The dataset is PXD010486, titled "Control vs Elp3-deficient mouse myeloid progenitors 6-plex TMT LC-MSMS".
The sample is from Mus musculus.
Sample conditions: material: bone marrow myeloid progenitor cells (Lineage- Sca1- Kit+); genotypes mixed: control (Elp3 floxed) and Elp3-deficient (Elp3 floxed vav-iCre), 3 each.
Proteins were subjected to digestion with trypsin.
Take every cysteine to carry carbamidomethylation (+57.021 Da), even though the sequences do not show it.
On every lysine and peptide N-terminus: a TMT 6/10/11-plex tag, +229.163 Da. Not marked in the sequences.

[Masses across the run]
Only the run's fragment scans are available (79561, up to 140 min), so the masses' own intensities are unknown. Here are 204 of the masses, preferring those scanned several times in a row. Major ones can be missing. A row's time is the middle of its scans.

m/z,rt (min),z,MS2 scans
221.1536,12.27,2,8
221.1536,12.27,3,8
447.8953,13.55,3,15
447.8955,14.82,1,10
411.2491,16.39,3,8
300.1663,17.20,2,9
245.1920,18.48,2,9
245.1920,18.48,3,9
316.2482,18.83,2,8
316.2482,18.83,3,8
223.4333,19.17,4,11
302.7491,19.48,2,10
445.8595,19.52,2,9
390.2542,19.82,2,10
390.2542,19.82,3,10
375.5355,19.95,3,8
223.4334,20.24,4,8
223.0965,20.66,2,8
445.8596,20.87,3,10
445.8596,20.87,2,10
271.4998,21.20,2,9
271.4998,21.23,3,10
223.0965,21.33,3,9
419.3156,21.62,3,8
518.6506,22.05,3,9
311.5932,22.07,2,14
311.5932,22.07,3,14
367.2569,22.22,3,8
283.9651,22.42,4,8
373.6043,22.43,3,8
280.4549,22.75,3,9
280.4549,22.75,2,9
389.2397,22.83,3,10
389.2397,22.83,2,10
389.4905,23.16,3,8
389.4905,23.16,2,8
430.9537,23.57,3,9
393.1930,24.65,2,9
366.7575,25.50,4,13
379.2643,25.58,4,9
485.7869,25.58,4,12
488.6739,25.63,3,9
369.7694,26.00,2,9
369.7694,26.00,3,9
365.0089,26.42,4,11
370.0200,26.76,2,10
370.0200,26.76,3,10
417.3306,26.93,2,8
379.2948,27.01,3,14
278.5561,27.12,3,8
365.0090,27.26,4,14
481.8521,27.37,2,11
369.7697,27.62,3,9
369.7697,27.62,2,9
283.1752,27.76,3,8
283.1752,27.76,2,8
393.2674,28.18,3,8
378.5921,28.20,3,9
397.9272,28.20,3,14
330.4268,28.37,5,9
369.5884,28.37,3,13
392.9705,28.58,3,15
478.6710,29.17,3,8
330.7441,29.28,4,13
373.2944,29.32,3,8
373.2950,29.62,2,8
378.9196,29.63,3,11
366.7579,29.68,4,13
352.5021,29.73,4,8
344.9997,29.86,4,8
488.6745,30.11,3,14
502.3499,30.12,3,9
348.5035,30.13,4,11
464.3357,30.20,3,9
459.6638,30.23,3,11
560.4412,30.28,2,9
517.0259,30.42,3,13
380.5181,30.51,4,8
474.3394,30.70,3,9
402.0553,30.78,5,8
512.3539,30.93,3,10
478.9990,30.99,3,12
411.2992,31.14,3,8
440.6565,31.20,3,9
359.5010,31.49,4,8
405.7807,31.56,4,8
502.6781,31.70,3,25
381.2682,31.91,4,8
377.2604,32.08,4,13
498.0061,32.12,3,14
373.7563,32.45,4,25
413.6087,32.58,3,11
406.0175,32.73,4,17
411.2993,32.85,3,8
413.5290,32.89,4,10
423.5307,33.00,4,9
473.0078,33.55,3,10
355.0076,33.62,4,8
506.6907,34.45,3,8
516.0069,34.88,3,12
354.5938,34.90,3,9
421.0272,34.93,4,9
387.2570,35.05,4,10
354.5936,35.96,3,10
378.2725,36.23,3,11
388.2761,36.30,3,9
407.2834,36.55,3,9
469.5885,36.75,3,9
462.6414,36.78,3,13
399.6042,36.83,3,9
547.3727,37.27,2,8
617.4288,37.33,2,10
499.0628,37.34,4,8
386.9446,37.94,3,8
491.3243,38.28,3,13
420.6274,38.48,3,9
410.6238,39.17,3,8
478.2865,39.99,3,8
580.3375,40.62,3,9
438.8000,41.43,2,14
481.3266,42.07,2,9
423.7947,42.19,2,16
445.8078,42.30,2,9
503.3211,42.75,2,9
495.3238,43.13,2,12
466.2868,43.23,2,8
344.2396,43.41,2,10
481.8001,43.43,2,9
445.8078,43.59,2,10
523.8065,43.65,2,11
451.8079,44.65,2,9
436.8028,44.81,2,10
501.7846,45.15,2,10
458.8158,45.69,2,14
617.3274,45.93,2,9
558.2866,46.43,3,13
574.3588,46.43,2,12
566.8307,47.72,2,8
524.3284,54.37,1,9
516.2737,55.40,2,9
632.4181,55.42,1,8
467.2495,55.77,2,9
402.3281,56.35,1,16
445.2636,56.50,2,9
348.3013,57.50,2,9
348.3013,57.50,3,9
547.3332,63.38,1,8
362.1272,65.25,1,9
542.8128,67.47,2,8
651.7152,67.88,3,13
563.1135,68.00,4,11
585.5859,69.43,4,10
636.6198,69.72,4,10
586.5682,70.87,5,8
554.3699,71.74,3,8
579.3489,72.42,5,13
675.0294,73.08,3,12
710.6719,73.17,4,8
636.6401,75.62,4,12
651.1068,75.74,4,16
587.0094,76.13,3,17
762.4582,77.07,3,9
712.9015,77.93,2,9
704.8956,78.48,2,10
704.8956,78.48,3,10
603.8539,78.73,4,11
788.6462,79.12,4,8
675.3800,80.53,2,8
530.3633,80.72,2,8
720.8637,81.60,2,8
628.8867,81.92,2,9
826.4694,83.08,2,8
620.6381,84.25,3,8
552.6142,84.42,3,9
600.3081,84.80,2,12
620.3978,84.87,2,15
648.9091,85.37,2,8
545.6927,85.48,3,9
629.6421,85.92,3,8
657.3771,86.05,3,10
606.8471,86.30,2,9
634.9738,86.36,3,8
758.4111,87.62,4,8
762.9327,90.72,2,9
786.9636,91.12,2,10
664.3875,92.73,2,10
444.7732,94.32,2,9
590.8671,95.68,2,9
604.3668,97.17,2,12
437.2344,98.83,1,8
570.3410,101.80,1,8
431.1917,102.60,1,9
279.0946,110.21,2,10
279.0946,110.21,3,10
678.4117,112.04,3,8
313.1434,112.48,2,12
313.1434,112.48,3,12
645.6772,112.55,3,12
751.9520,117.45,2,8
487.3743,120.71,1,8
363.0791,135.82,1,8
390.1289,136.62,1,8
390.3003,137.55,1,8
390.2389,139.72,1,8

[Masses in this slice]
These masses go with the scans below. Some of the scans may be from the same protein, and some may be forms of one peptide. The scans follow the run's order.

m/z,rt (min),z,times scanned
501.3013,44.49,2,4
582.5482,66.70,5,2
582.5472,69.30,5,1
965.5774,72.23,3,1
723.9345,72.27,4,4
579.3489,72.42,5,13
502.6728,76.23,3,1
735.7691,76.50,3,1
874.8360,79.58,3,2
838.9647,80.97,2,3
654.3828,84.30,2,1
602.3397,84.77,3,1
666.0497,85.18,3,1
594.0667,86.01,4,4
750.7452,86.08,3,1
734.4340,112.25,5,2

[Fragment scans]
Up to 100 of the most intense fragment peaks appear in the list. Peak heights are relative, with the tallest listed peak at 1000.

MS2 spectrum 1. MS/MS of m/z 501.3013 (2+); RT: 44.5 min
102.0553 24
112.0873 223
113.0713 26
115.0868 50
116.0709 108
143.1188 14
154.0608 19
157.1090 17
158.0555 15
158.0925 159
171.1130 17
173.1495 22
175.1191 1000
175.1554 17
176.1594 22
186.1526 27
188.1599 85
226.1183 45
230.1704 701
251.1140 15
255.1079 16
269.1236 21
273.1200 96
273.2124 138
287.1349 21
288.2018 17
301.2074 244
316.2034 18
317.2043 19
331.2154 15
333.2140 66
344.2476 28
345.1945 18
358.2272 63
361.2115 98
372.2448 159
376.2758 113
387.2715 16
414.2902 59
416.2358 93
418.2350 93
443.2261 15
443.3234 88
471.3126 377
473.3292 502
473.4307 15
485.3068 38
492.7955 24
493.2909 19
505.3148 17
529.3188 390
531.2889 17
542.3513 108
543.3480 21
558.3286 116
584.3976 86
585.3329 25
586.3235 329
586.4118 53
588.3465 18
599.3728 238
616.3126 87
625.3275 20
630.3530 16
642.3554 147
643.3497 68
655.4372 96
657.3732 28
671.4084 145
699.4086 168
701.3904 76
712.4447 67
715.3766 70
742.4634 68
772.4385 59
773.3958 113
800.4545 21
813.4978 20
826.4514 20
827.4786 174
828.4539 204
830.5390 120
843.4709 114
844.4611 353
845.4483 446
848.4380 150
Assigned peaks: 112.0873 immonium R-NH3, 157.1090 y1-H2O, 158.0925 y1-NH3, 175.1191 y1, 230.1704 whole tag, 273.1200 y2-NH3, 273.2124 a1, 301.2074 b1, 344.2476 a2, 372.2448 b2, 443.2261 y4-NH3, 443.3234 a3, 471.3126 b3, 531.2889 y5, 542.3513 b4, 599.3728 b5, 630.3530 y6, 701.3904 y7, 827.4786 b7
ID: AAVAGLDR
Confidence: 0.99
Source protein: Trifunctional purine biosynthetic protein adenosine-3 (Gart, Q64737)
Apparently also in the isolation window: MGPAIER, charge 2, m/z 501.78; its peaks: 418.2350 b2, 585.3329 y5, 586.3235 b4, 642.3554 y6, 699.4086 b5, 828.4539 b6

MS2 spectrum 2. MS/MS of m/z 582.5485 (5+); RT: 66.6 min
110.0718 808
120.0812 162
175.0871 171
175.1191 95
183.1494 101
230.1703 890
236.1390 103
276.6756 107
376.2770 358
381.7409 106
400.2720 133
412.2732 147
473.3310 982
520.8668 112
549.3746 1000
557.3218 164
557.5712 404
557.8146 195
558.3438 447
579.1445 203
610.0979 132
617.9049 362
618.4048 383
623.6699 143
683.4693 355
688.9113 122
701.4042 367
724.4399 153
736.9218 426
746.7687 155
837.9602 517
Assigned peaks: 110.0718 immonium H, 230.1703 whole tag, 376.2770 y1, 400.2720 b2, 412.2732 y7^3+, 473.3310 y2, 520.8668 y5^2+, 549.3746 y6^2+, 558.3438 b4, 579.1445 parent-NH3^5+, 617.9049 y7^2+, 618.4048 y7^2+ 13C, 623.6699 b13^3+, 683.4693 y4, 701.4042 b9^2+, 736.9218 b10^2+, 746.7687 y13^3+, 837.9602 b11^2+
ID: GITGIEDKEAW[+15.9949]HGKPLPK
Confidence: 0.90
Source protein: Transketolase (Tkt, P40142)

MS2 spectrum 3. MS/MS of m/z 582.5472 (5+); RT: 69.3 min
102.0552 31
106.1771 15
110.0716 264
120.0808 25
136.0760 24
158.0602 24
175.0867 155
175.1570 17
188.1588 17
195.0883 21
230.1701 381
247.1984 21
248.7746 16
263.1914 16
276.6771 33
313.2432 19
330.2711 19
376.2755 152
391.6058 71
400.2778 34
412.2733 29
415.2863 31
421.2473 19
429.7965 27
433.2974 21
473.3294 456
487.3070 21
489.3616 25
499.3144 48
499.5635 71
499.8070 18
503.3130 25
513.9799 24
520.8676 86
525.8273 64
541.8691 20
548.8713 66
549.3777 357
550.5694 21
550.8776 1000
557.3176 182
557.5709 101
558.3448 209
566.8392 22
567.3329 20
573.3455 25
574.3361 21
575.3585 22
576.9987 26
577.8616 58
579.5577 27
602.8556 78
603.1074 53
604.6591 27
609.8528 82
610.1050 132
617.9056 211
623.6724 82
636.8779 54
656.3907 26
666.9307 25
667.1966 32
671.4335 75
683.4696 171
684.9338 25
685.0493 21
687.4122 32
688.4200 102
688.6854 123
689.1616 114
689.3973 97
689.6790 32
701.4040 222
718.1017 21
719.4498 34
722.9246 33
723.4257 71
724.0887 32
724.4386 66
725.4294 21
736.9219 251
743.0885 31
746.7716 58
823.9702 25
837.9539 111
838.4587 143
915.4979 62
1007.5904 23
The same precursor as scan 2, but 3 min later. Shared peaks include that scan's y1, y2, y4, y5^2+, y6^2+, y7^2+, y7^3+ and y13^3+.
Assigned peaks: 102.0552 immonium E, 110.0716 immonium H, 195.0883 internal HG, 230.1701 whole tag, 376.2755 y1, 400.2778 b2, 412.2733 y7^3+, 415.2863 internal GK, 473.3294 y2, 487.3070 internal KE, 503.3130 y9^3+, 520.8676 y5^2+, 549.3777 y6^2+, 558.3448 b4, 604.6591 b12^3+, 617.9056 y7^2+, 623.6724 b13^3+, 636.8779 b8^2+, 671.4335 b5, 683.4696 y4, 701.4040 b9^2+, 736.9219 b10^2+, 746.7716 y13^3+, 837.9539 b11^2+, 838.4587 b11^2+ 13C, 915.4979 b7
ID: GITGIEDKEAW[+15.9949]HGKPLPK
Confidence: 0.85
Source protein: Transketolase (Tkt, P40142)

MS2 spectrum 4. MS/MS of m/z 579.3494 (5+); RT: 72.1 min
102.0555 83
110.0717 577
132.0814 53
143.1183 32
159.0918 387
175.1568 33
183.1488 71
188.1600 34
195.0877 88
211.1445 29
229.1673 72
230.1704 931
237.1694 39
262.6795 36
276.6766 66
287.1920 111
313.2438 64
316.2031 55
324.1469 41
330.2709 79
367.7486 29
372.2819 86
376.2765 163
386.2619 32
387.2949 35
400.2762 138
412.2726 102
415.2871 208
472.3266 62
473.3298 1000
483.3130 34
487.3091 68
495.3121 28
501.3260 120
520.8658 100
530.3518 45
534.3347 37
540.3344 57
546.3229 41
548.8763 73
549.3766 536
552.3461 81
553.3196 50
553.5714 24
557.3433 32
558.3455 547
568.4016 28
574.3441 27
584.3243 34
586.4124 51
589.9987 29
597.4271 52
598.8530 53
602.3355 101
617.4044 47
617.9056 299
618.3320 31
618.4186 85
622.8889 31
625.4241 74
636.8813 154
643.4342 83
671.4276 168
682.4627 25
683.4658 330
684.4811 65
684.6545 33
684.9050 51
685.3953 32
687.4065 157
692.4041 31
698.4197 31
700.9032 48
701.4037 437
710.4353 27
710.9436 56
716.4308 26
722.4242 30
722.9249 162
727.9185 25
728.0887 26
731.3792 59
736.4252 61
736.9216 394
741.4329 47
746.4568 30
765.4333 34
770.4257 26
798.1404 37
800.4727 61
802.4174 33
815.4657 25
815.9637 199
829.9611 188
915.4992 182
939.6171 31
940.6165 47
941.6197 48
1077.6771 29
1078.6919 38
Compared with scan 3, the neutral mass is about 15.99 Da lighter. Recurring here: that scan's b10^2+, y1, y2, y4, y5^2+, y6^2+, y7^2+ and y7^3+. Shifted by that mass, divided by the ion's charge: that scan's b11^2+ to 829.9611, b13^3+ to 618.3320, y13^3+ to 741.4329.
Assigned peaks: 102.0555 immonium E, 110.0717 immonium H, 159.0918 immonium W, 183.1488 internal PL-CO, 195.0877 internal HG, 211.1445 internal PL, 230.1704 whole tag, 237.1694 y2^2+, 287.1920 b1, 324.1469 internal WH, 372.2819 a2, 376.2765 y1, 387.2949 internal GK-CO, 400.2762 b2, 412.2726 y7^3+, 415.2871 internal GK, 473.3298 y2, 483.3130 b3-H2O, 487.3091 internal KE, 501.3260 b3, 520.8658 y5^2+, 530.3518 a4, 540.3344 b4-H2O, 549.3766 y6^2+, 552.3461 internal HGK, 558.3455 b4, 568.4016 y3-H2O, 584.3243 internal EDK-H2O, 586.4124 y3, 602.3355 internal EDK, 617.9056 y7^2+, 618.3320 b13^3+, 625.4241 internal GKPL, 636.8813 b8^2+, 643.4342 a5, 671.4276 b5, 683.4658 y4, 692.4041 b9-H2O^2+, 698.4197 y12^3+, 701.4037 b9^2+, 710.9436 y8^2+, 727.9185 b10-H2O^2+, 731.3792 internal EDKE, 736.9216 b10^2+, 741.4329 y13^3+, 746.4568 y9^2+, 798.1404 y15^3+, 800.4727 b6, 829.9611 b11^2+, 915.4992 b7
ID: GITGIEDKEAWHGKPLPK
Confidence: 0.99
Source protein: Transketolase (Tkt, P40142)

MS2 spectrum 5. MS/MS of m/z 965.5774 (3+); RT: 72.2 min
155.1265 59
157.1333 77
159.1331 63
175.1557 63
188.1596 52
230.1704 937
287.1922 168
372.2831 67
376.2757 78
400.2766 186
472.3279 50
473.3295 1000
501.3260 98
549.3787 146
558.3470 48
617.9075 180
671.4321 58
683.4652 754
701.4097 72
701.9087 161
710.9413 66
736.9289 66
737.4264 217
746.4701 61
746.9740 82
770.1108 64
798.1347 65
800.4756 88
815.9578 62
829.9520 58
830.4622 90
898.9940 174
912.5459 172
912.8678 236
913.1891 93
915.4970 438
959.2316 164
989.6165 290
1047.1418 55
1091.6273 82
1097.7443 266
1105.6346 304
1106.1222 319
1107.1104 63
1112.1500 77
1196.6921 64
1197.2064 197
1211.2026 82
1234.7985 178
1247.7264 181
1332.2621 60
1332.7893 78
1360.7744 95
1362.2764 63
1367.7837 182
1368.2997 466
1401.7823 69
Assigned peaks: 230.1704 whole tag, 287.1922 b1, 372.2831 a2, 376.2757 y1, 400.2766 b2, 473.3295 y2, 501.3260 b3, 549.3787 y6^2+, 558.3470 b4, 617.9075 y7^2+, 671.4321 b5, 683.4652 y4, 701.4097 b9^2+, 701.9087 b9^2+ 13C, 710.9413 y8^2+, 736.9289 b10^2+, 737.4264 b10^2+ 13C, 746.4701 y9^2+, 746.9740 y9^2+ 13C, 798.1347 y15^3+, 800.4756 b6, 829.9520 b11^2+, 915.4970 b7, 959.2316 parent-NH3^3+, 989.6165 y11^2+, 1047.1418 y12^2+, 1097.7443 y6, 1105.6346 b14^2+, 1196.6921 y15^2+, 1234.7985 y7, 1401.7823 b9
ID: GITGIEDKEAWHGKPLPK via the M+2 peak
Confidence: 0.99
Source protein: Transketolase (Tkt, P40142)

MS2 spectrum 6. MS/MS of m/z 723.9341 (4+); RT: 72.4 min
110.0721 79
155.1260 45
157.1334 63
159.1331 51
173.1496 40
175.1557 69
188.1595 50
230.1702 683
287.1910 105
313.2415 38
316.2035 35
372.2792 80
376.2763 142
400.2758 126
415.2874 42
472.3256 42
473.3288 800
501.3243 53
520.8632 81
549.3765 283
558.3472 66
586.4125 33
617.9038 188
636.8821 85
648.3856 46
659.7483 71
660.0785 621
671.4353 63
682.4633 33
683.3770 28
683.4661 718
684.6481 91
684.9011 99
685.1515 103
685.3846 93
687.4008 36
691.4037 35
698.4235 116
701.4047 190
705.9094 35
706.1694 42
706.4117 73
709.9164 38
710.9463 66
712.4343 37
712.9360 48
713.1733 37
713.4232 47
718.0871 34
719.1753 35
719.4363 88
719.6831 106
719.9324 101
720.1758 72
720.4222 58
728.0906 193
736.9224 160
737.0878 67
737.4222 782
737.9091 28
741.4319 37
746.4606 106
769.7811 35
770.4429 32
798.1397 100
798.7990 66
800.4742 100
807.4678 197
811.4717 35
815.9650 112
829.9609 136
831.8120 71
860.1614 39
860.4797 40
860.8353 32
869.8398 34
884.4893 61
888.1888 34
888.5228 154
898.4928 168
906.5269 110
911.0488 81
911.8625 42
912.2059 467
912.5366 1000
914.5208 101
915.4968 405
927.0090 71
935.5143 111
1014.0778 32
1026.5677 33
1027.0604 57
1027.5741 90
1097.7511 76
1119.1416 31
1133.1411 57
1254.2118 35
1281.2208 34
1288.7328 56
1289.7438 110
The same neutral mass as scan 4, at another charge and at about the same time. The peaks in common include scan 4's y5^2+, y6^2+, y7^2+, y8^2+, y9^2+, y12^3+, y13^3+ and y15^3+.
Assigned peaks: 110.0721 immonium H, 230.1702 whole tag, 287.1910 b1, 372.2792 a2, 376.2763 y1, 400.2758 b2, 415.2874 internal GK, 473.3288 y2, 501.3243 b3, 520.8632 y5^2+, 549.3765 y6^2+, 558.3472 b4, 586.4125 y3, 617.9038 y7^2+, 636.8821 b8^2+, 660.0785 y11^3+, 671.4353 b5, 683.4661 y4, 698.4235 y12^3+, 701.4047 b9^2+, 710.9463 y8^2+, 719.4363 parent-H2O^4+, 719.6831 parent-NH3^4+, 719.9324 parent-NH3^4+ 13C, 736.9224 b10^2+, 737.4222 b14^3+, 741.4319 y13^3+, 746.4606 y9^2+, 769.7811 b15^3+, 798.1397 y15^3+, 800.4742 b6, 807.4678 b16^3+, 829.9609 b11^2+, 831.8120 y16^3+, 898.4928 b12^2+, 915.4968 b7, 927.0090 b13^2+, 1097.7511 y6
ID: GITGIEDKEAWHGKPLPK
Confidence: 0.99
Source protein: Transketolase (Tkt, P40142)

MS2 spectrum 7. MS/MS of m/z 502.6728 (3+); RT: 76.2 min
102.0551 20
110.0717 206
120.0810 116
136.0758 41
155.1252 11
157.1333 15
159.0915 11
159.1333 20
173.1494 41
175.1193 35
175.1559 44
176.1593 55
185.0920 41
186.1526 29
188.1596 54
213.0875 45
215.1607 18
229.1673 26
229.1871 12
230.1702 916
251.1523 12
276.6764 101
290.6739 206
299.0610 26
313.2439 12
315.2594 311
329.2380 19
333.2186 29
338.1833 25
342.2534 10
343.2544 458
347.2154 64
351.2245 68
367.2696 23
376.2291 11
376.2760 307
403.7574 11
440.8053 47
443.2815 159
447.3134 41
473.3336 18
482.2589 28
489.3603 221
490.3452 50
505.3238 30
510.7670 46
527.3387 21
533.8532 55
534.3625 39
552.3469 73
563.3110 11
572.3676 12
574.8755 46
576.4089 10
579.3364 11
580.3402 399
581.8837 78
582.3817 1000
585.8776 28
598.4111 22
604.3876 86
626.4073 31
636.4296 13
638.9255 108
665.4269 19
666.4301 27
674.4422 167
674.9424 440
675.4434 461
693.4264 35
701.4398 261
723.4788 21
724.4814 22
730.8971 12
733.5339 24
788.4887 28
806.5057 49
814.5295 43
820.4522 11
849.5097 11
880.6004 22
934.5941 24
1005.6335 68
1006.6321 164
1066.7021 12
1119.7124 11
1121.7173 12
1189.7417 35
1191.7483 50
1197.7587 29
Assigned peaks: 120.0810 immonium F, 230.1702 whole tag, 315.2594 a1, 343.2544 b1, 367.2696 y2^2+, 376.2760 y1, 440.8053 y3^2+, 527.3387 b3, 533.8532 y5^2+, 582.3817 y6^2+, 598.4111 a4, 626.4073 b4, 733.5339 y2, 788.4887 internal PSVFK, 880.6004 y3, 1066.7021 y5
ID: LPSVFKK
Confidence: 0.98
Source protein: 3-ketoacyl-CoA thiolase, mitochondrial (Acaa2, Q8BWT1)

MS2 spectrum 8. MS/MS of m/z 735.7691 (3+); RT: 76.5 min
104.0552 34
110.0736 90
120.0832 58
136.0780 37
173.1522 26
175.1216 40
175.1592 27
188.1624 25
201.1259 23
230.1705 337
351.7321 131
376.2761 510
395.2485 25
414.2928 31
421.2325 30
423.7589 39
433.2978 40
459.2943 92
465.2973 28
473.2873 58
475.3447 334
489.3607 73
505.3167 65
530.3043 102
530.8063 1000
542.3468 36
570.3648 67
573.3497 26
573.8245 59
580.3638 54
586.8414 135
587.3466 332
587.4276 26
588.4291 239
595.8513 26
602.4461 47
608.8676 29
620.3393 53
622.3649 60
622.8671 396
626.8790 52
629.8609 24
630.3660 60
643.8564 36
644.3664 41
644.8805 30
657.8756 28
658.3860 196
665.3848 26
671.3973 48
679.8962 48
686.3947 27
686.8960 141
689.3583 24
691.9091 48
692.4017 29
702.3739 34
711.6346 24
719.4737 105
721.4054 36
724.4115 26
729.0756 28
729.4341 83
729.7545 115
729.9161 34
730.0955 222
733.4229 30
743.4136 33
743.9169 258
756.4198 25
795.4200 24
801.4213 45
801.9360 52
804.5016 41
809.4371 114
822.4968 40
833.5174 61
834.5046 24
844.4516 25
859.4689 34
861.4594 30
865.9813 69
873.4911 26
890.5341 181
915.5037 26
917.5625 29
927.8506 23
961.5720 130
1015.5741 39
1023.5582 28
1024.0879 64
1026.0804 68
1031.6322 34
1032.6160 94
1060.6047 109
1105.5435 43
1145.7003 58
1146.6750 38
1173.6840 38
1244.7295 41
Assigned peaks: 104.0552 immonium M, 230.1705 whole tag, 351.7321 b2^2+, 376.2761 y1, 395.2485 b3^2+, 423.7589 b4^2+, 475.3447 y2, 530.8063 b6^2+, 573.3497 y9^2+, 587.3466 b7^2+, 587.4276 b1, 588.4291 y3, 622.8671 b8^2+, 658.3860 b9^2+, 671.3973 y11-H2O^2+, 686.8960 b10^2+, 719.4737 y4, 730.0955 parent-NH3^3+, 743.4136 y13-H2O^2+, 743.9169 b11^2+, 801.4213 y14-NH3^2+, 809.4371 b12^2+, 833.5174 y5, 865.9813 b13^2+, 890.5341 y6, 961.5720 y7, 1015.5741 y8-NH3, 1032.6160 y8, 1060.6047 b6, 1145.7003 y9, 1173.6840 b7, 1244.7295 b8
ID: KDSGVDIAAGNMLVK
Confidence: 0.99
Source protein: Trifunctional purine biosynthetic protein adenosine-3 (Gart, Q64737)

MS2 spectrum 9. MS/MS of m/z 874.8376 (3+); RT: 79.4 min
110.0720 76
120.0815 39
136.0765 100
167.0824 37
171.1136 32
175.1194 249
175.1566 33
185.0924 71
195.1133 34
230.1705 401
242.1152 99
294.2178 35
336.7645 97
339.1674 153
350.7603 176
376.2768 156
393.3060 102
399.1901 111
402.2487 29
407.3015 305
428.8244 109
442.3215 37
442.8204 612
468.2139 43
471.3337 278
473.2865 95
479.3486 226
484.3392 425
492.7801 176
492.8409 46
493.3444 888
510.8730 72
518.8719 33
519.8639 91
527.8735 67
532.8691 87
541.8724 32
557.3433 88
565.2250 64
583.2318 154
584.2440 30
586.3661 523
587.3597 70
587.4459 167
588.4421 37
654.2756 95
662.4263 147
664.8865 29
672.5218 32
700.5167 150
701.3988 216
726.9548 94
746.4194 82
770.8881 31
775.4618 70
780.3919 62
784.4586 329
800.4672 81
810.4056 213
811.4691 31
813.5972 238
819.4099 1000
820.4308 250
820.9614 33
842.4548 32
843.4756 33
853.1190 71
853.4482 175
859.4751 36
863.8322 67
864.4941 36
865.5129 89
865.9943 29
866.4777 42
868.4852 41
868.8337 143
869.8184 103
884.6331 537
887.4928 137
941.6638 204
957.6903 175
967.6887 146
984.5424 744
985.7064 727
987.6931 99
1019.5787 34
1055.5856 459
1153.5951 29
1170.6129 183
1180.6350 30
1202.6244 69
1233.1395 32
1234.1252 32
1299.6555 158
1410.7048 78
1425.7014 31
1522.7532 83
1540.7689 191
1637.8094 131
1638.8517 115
Assigned peaks: 167.0824 internal PS-H2O, 175.1194 y1, 185.0924 internal PS, 230.1705 whole tag, 242.1152 internal P[+15.9949]Q, 294.2178 b1^2+, 339.1674 internal PP[+15.9949]Q, 350.7603 b2^2+, 399.1901 internal PSVD, 402.2487 y3, 407.3015 b3^2+, 442.8204 b4^2+, 473.2865 y4, 484.3392 b5-H2O^2+, 492.7801 y9^2+, 493.3444 b5^2+, 532.8691 b6-H2O^2+, 541.8724 b6^2+, 586.3661 y5, 654.2756 internal PP[+15.9949]QEDA, 662.4263 b8^2+, 672.5218 a2, 700.5167 b2, 701.3988 y6, 726.9548 b9^2+, 770.8881 y14^2+, 775.4618 b10-H2O^2+, 784.4586 b10^2+, 800.4672 y7, 810.4056 y15-H2O^2+, 811.4691 b11-NH3^2+, 813.5972 b3, 819.4099 y15^2+, 868.8337 parent-H2O^3+, 884.6331 b4, 887.4928 y8, 984.5424 y9, 1055.5856 y10, 1153.5951 y11-NH3, 1170.6129 y11, 1299.6555 y12, 1410.7048 y13-NH3, 1522.7532 y14-H2O, 1540.7689 y14, 1637.8094 y15
ID: KILATPP[+15.9949]QEDAPSVDIANIR
Confidence: 0.70
Source protein: Transketolase (Tkt, P40142), if the peptide is right

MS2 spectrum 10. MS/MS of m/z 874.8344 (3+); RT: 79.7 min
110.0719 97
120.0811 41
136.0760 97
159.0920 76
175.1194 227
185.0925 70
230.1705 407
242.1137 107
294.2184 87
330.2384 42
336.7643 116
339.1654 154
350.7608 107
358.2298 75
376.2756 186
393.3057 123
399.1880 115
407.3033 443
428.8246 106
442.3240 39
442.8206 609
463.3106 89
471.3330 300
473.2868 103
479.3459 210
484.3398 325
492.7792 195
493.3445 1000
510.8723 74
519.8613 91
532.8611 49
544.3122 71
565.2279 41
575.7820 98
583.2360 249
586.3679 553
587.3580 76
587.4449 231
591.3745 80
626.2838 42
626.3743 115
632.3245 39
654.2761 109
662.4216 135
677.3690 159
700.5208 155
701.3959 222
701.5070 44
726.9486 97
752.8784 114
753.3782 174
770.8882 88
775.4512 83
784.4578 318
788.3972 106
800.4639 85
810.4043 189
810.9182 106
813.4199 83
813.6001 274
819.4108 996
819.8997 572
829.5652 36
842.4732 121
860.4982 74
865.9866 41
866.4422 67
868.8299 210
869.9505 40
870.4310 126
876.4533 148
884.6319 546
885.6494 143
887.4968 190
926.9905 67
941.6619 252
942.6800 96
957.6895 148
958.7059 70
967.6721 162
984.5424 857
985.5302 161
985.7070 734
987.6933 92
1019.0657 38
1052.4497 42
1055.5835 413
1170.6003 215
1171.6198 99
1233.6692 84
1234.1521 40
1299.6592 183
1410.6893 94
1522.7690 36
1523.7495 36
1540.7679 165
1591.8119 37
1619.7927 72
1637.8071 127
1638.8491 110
Assigned peaks: 175.1194 y1, 185.0925 internal PS, 230.1705 whole tag, 242.1137 internal P[+15.9949]Q, 294.2184 b1^2+, 339.1654 internal PP[+15.9949]Q, 350.7608 b2^2+, 399.1880 internal PSVD, 407.3033 b3^2+, 442.8206 b4^2+, 473.2868 y4, 484.3398 b5-H2O^2+, 492.7792 y9^2+, 493.3445 b5^2+, 532.8611 b6-H2O^2+, 583.2360 internal PP[+15.9949]QED, 586.3679 y5, 654.2761 internal PP[+15.9949]QEDA, 662.4216 b8^2+, 700.5208 b2, 701.3959 y6, 726.9486 b9^2+, 770.8882 y14^2+, 775.4512 b10-H2O^2+, 784.4578 b10^2+, 800.4639 y7, 810.4043 y15-H2O^2+, 813.6001 b3, 819.4108 y15^2+, 868.8299 parent-H2O^3+, 884.6319 b4, 887.4968 y8, 967.6721 b5-H2O, 984.5424 y9, 1019.0657 b15^2+, 1055.5835 y10, 1170.6003 y11, 1299.6592 y12, 1410.6893 y13-NH3, 1522.7690 y14-H2O, 1523.7495 y14-NH3, 1540.7679 y14, 1619.7927 y15-H2O, 1637.8071 y15
ID: KILATPP[+15.9949]QEDAPSVDIANIR
Confidence: 0.75
Source protein: Transketolase (Tkt, P40142), if the peptide is right

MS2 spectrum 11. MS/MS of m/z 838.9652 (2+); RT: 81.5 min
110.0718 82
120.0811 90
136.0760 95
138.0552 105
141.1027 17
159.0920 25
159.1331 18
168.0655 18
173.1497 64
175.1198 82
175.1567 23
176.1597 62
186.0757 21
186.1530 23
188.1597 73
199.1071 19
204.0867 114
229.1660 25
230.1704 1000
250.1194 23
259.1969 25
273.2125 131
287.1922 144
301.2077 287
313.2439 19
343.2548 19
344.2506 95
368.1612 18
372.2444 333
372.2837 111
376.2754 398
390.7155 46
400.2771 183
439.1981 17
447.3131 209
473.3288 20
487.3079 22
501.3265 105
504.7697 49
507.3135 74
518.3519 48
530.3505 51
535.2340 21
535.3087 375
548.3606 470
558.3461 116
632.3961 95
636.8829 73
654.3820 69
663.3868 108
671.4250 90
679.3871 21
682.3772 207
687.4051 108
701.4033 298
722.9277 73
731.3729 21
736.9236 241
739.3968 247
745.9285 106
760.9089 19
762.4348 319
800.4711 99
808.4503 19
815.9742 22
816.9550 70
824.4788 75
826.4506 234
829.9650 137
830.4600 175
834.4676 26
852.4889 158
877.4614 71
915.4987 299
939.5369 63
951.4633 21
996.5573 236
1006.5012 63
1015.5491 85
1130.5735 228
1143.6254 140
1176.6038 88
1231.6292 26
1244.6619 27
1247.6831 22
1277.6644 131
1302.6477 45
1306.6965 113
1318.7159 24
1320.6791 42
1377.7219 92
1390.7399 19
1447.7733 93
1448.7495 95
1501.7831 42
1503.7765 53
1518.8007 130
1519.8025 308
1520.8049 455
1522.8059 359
Relative to scan 6, this peptide measures about 1215.79 Da lighter. Recurring here: scan 6's b3, b4, b5, b6, b7, b8^2+, b9^2+ and b10^2+.
Assigned peaks: 159.0920 immonium W, 230.1704 whole tag, 259.1969 a1, 287.1922 b1, 372.2837 a2, 400.2771 b2, 473.3288 a3, 501.3265 b3, 530.3505 a4, 558.3461 b4, 636.8829 b8^2+, 671.4250 b5, 701.4033 b9^2+, 731.3729 internal EDKE, 736.9236 b10^2+, 762.4348 y4, 800.4711 b6, 829.9650 parent-H2O^2+, 830.4600 parent-NH3^2+, 877.4614 y5, 915.4987 b7, 1006.5012 y6, 1176.6038 y8, 1277.6644 y9, 1390.7399 y10
ID: GITGIEDKEAW
Confidence: 0.99
Source protein: Transketolase (Tkt, P40142)

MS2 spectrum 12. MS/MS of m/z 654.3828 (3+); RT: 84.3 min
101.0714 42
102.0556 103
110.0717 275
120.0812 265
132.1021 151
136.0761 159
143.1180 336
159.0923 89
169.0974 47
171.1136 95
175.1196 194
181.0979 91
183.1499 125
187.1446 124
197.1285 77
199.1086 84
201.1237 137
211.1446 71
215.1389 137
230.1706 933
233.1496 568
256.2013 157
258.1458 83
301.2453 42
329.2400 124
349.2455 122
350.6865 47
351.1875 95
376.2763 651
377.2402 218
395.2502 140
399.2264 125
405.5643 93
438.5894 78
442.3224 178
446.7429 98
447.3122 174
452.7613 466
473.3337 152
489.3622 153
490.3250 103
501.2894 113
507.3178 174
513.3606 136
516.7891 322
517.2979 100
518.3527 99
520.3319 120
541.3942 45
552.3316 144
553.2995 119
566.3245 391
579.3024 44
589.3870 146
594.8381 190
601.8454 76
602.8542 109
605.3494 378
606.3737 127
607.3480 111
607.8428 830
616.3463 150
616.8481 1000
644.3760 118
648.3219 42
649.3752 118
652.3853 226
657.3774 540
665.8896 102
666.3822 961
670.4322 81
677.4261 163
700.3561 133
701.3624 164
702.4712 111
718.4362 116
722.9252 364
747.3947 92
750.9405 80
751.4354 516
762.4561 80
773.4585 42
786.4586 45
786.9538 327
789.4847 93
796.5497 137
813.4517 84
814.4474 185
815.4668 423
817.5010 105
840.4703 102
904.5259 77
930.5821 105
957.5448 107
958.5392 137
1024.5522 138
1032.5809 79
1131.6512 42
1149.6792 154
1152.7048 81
Assigned peaks: 101.0714 immonium Q, 132.1021 y1, 143.1180 internal IG-CO, 171.1136 internal IG, 201.1237 internal VT, 215.1389 y2-H2O, 230.1706 whole tag, 233.1496 y2, 258.1458 internal GVT, 395.2502 b3^2+, 452.7613 b4^2+, 516.7891 b5^2+, 517.2979 y6, 566.3245 b6^2+, 607.8428 b7-H2O^2+, 616.8481 b7^2+, 657.3774 b8-H2O^2+, 666.3822 b8^2+, 722.9252 b9^2+, 751.4354 b10^2+, 786.9538 b11^2+, 789.4847 b3, 815.4668 b12^2+, 1032.5809 b5, 1131.6512 b6
ID: SKDDQVTVIGAGVTL
Confidence: 0.99
Source protein: Transketolase (Tkt, P40142)

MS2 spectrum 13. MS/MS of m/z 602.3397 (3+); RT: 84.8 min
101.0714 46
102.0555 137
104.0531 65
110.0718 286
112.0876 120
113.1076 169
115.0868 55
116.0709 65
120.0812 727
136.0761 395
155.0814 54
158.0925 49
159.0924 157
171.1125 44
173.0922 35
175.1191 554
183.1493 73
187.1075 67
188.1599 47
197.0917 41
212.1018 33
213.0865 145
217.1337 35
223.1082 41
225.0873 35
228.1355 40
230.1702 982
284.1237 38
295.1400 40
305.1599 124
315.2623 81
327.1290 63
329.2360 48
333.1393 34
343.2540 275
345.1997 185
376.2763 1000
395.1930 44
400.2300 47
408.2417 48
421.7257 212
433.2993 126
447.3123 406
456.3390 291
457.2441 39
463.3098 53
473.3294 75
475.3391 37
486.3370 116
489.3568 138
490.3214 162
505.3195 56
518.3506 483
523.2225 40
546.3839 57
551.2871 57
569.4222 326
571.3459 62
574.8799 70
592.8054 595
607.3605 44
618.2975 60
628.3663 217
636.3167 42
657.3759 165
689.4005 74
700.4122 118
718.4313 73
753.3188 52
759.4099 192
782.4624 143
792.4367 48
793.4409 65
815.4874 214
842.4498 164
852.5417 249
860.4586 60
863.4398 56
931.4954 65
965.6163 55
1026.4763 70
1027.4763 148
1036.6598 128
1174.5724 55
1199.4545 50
Assigned peaks: 102.0555 immonium E, 104.0531 immonium M, 230.1702 whole tag, 315.2623 a1, 343.2540 b1, 376.2763 y1, 447.3123 y2, 518.3506 y3, 571.3459 b3, 628.3663 b4, 759.4099 b5, 842.4498 b6-H2O, 860.4586 b6, 931.4954 b7, 1174.5724 b9
ID: LPMGMTAENLAAK
Confidence: 0.98
Source protein: 3-ketoacyl-CoA thiolase, mitochondrial (Acaa2, Q8BWT1)

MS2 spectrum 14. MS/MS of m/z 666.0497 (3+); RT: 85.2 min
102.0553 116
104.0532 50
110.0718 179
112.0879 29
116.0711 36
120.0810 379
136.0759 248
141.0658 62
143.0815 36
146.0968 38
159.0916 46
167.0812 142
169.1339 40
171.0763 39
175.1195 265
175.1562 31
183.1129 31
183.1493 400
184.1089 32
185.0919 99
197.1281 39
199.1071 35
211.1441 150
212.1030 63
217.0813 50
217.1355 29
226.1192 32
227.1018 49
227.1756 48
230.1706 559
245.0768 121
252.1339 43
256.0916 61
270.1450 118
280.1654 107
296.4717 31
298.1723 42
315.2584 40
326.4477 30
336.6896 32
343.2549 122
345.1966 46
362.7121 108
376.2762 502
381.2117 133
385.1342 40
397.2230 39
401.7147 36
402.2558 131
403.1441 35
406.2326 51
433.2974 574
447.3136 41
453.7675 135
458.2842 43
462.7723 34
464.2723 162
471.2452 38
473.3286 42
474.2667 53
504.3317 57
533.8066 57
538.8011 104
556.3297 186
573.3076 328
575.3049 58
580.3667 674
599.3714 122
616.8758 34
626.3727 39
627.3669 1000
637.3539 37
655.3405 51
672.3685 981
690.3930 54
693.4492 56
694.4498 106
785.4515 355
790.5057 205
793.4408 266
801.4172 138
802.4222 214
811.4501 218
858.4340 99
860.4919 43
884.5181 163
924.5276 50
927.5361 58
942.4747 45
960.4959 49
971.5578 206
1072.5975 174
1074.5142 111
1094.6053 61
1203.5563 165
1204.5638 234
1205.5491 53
Assigned peaks: 102.0553 immonium E, 112.0879 immonium R-NH3, 175.1195 y1, 226.1192 internal PGA, 230.1706 whole tag, 252.1339 internal PTA-H2O, 270.1450 internal PTA, 336.6896 y6^2+, 402.2558 b2, 474.2667 y4, 556.3297 b4, 599.3714 a5, 627.3669 b5, 655.3405 y6-NH3, 672.3685 y6, 785.4515 y7, 793.4408 b7-H2O, 811.4501 b7, 884.5181 y8, 924.5276 b8, 971.5578 y9, 1072.5975 y10, 1094.6053 b10-H2O
ID: ATPGAPSLTSVIPTAVER
Confidence: 0.99
Source protein: Protein HIRA (Hira, Q61666)
Apparently also in the isolation window: DLDVEGTDEPIFGK, charge 3, m/z 665.02; its peaks: 376.2762 y1, 433.2974 y2, 458.2842 b2, 573.3076 b3, 580.3667 y3, 693.4492 y4, 790.5057 y5, 801.4172 b5, 1074.5142 b8, 1203.5563 b9

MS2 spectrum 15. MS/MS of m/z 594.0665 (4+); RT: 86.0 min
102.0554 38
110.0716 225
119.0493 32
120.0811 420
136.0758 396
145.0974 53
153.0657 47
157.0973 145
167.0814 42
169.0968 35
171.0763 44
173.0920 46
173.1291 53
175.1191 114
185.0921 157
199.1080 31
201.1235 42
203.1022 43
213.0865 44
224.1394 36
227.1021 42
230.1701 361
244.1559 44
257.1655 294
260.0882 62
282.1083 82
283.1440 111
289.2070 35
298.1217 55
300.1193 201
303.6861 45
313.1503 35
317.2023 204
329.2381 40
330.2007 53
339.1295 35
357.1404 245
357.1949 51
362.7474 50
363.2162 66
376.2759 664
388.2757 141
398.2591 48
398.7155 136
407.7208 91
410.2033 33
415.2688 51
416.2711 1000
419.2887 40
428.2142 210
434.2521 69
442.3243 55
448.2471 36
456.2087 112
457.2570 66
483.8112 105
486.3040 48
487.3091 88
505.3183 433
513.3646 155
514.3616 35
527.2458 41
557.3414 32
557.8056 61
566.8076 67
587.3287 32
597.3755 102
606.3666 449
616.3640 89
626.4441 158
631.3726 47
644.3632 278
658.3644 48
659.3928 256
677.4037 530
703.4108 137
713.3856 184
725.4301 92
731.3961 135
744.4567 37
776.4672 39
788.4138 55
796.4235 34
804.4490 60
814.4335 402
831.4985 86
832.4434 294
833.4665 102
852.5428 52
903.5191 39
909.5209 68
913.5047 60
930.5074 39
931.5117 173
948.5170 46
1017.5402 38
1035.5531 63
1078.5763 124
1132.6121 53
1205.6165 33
Assigned peaks: 102.0554 immonium E, 120.0811 immonium F, 136.0758 immonium Y, 145.0974 internal AT-CO, 157.0973 internal GV, 167.0814 internal PS-H2O, 173.0920 internal AT, 173.1291 internal TV-CO, 185.0921 internal PS, 201.1235 internal TV, 230.1701 whole tag, 244.1559 y2-H2O^2+, 260.0882 internal SDG, 282.1083 internal PSD-H2O, 289.2070 a1, 300.1193 internal PSD, 303.6861 y3^2+, 317.2023 b1, 330.2007 y4-H2O^2+, 357.1404 internal PSDG, 376.2759 y1, 388.2757 a2, 398.2591 b2-H2O, 416.2711 b2, 456.2087 internal PSDGV, 487.3091 y2-H2O, 505.3183 y2, 527.2458 internal PSDGVA, 557.8056 y9-H2O^2+, 566.8076 y9^2+, 606.3666 y3, 644.3632 b4, 659.3928 y4-H2O, 677.4037 y4, 713.3856 b5-H2O, 731.3961 b5, 776.4672 y5, 804.4490 a6, 814.4335 b6-H2O, 832.4434 b6, 903.5191 a7, 913.5047 b7-H2O, 930.5074 y7-H2O, 931.5117 b7, 948.5170 y7, 1017.5402 y8-H2O, 1035.5531 y8, 1078.5763 b8, 1132.6121 y9
ID: SVPMSTVFYPSDGVATEK
Confidence: 0.99
Source protein: Transketolase (Tkt, P40142)

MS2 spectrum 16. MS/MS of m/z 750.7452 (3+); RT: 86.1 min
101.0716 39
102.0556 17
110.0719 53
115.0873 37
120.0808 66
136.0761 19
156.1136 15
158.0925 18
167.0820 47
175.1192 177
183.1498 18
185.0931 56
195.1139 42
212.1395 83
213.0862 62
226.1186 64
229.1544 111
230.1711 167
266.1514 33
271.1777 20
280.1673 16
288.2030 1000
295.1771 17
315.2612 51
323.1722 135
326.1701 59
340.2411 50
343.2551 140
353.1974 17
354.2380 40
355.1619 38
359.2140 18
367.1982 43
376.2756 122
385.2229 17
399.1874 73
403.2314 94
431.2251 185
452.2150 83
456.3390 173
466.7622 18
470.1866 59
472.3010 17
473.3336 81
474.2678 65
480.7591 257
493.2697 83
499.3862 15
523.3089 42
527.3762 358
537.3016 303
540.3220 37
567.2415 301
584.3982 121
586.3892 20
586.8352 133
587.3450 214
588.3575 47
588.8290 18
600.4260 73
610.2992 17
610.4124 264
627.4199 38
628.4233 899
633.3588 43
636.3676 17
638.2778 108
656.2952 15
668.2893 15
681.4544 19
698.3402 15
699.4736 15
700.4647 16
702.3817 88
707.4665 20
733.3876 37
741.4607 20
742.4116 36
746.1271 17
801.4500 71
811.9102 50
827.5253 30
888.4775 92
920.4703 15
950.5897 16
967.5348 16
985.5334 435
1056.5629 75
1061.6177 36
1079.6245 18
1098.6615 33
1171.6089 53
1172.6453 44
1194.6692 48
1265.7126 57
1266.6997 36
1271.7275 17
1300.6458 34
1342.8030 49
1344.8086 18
Assigned peaks: 101.0716 immonium Q, 102.0556 immonium E, 158.0925 y1-NH3, 167.0820 internal PS-H2O, 175.1192 y1, 185.0931 internal PS, 195.1139 internal PP, 226.1186 internal PQ, 230.1711 whole tag, 271.1777 y2-NH3, 288.2030 y2, 315.2612 a1, 323.1722 internal PPQ, 343.2551 b1, 355.1619 internal PQE, 367.1982 internal ATPP, 385.2229 y3-H2O, 399.1874 internal PSVD, 403.2314 y3, 452.2150 internal PPQE, 456.3390 b2, 470.1866 internal PQED, 474.2678 y4, 493.2697 y9^2+, 499.3862 a3, 527.3762 b3, 567.2415 internal PPQED, 587.3450 y5, 600.4260 a4, 610.4124 b4-H2O, 628.4233 b4, 638.2778 internal PPQEDA, 702.3817 y6, 707.4665 b5-H2O, 801.4500 y7, 811.9102 y15^2+, 888.4775 y8, 950.5897 b7, 967.5348 y9-H2O, 985.5334 y9, 1056.5629 y10, 1061.6177 b8-H2O, 1079.6245 b8, 1171.6089 y11, 1194.6692 b9, 1265.7126 b10, 1300.6458 y12
ID: ILATPPQEDAPSVDIAN[+0.9840]IR
Confidence: 0.99
Source protein: Transketolase (Tkt, P40142)

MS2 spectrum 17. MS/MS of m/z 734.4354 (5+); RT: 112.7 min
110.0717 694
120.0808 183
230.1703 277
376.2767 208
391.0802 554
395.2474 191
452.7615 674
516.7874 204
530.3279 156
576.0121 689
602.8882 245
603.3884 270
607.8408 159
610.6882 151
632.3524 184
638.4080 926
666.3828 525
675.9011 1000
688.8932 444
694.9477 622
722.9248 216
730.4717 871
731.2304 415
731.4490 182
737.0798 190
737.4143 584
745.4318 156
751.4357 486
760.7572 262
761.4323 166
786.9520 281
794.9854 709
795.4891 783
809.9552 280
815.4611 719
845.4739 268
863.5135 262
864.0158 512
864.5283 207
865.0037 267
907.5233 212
Relative to scan 12, the neutral mass is about 1707.01 Da heavier. The peaks in common include that scan's b3^2+, b4^2+, b5^2+, b8^2+, b9^2+, b10^2+, b11^2+ and b12^2+.
Assigned peaks: 110.0717 immonium H, 230.1703 whole tag, 376.2767 y1, 395.2474 b3^2+, 452.7615 b4^2+, 516.7874 b5^2+, 530.3279 y11^3+, 576.0121 y12^3+, 602.8882 y7^2+, 603.3884 y7^2+ 13C, 607.8408 b7-H2O^2+, 638.4080 y8^2+, 666.3828 b8^2+, 694.9477 y9^2+, 722.9248 b9^2+, 730.4717 y10^2+, 737.0798 b17^3+, 751.4357 b10^2+, 760.7572 b18^3+, 786.9520 b11^2+, 794.9854 y11^2+, 795.4891 y11^2+ 13C, 815.4611 b12^2+, 863.5135 y12^2+, 864.0158 y12^2+ 13C, 865.0037 b13^2+
ID: SKDDQVTVIGAGVTLHEALAAAESLKK
Confidence: 0.99
Source protein: Transketolase (Tkt, P40142)

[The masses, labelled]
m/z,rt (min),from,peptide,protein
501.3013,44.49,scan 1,AAVAGLDR,Gart
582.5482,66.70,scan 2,GITGIEDKEAW[+15.9949]HGKPLPK,Tkt
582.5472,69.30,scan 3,GITGIEDKEAW[+15.9949]HGKPLPK,Tkt
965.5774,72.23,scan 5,GITGIEDKEAWHGKPLPK via the M+2 peak,Tkt
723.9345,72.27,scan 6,GITGIEDKEAWHGKPLPK,Tkt
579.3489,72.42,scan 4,GITGIEDKEAWHGKPLPK,Tkt
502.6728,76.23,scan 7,LPSVFKK,Acaa2
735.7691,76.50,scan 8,KDSGVDIAAGNMLVK,Gart
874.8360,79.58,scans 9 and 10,KILATPP[+15.9949]QEDAPSVDIANIR (uncertain),"Tkt, if the peptide is right"
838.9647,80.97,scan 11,GITGIEDKEAW,Tkt
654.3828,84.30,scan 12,SKDDQVTVIGAGVTL,Tkt
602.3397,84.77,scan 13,LPMGMTAENLAAK,Acaa2
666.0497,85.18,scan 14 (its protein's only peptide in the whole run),ATPGAPSLTSVIPTAVER,Hira (rests on one peptide)
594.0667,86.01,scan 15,SVPMSTVFYPSDGVATEK,Tkt
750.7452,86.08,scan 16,ILATPPQEDAPSVDIAN[+0.9840]IR,Tkt
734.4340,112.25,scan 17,SKDDQVTVIGAGVTLHEALAAAESLKK,Tkt

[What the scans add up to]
- Scans 1 and 8: 2 peptides of Trifunctional purine biosynthetic protein adenosine-3 (Gart, Q64737). These scans cover residues 438-452 and 845-852 of its 1010 residues.
- Scans 2, 3, 4, 5, 6, 11, 12, 15, 16 and 17: 6 peptides of Transketolase (Tkt, P40142). These scans cover residues 247-264, 284-302, 439-456 and 498-524 of its 623 residues. Scans 9 and 10 may belong here too.
- Scans 7 and 13: 2 peptides of 3-ketoacyl-CoA thiolase, mitochondrial (Acaa2, Q8BWT1). These scans cover residues 159-171 and 235-241 of its 397 residues.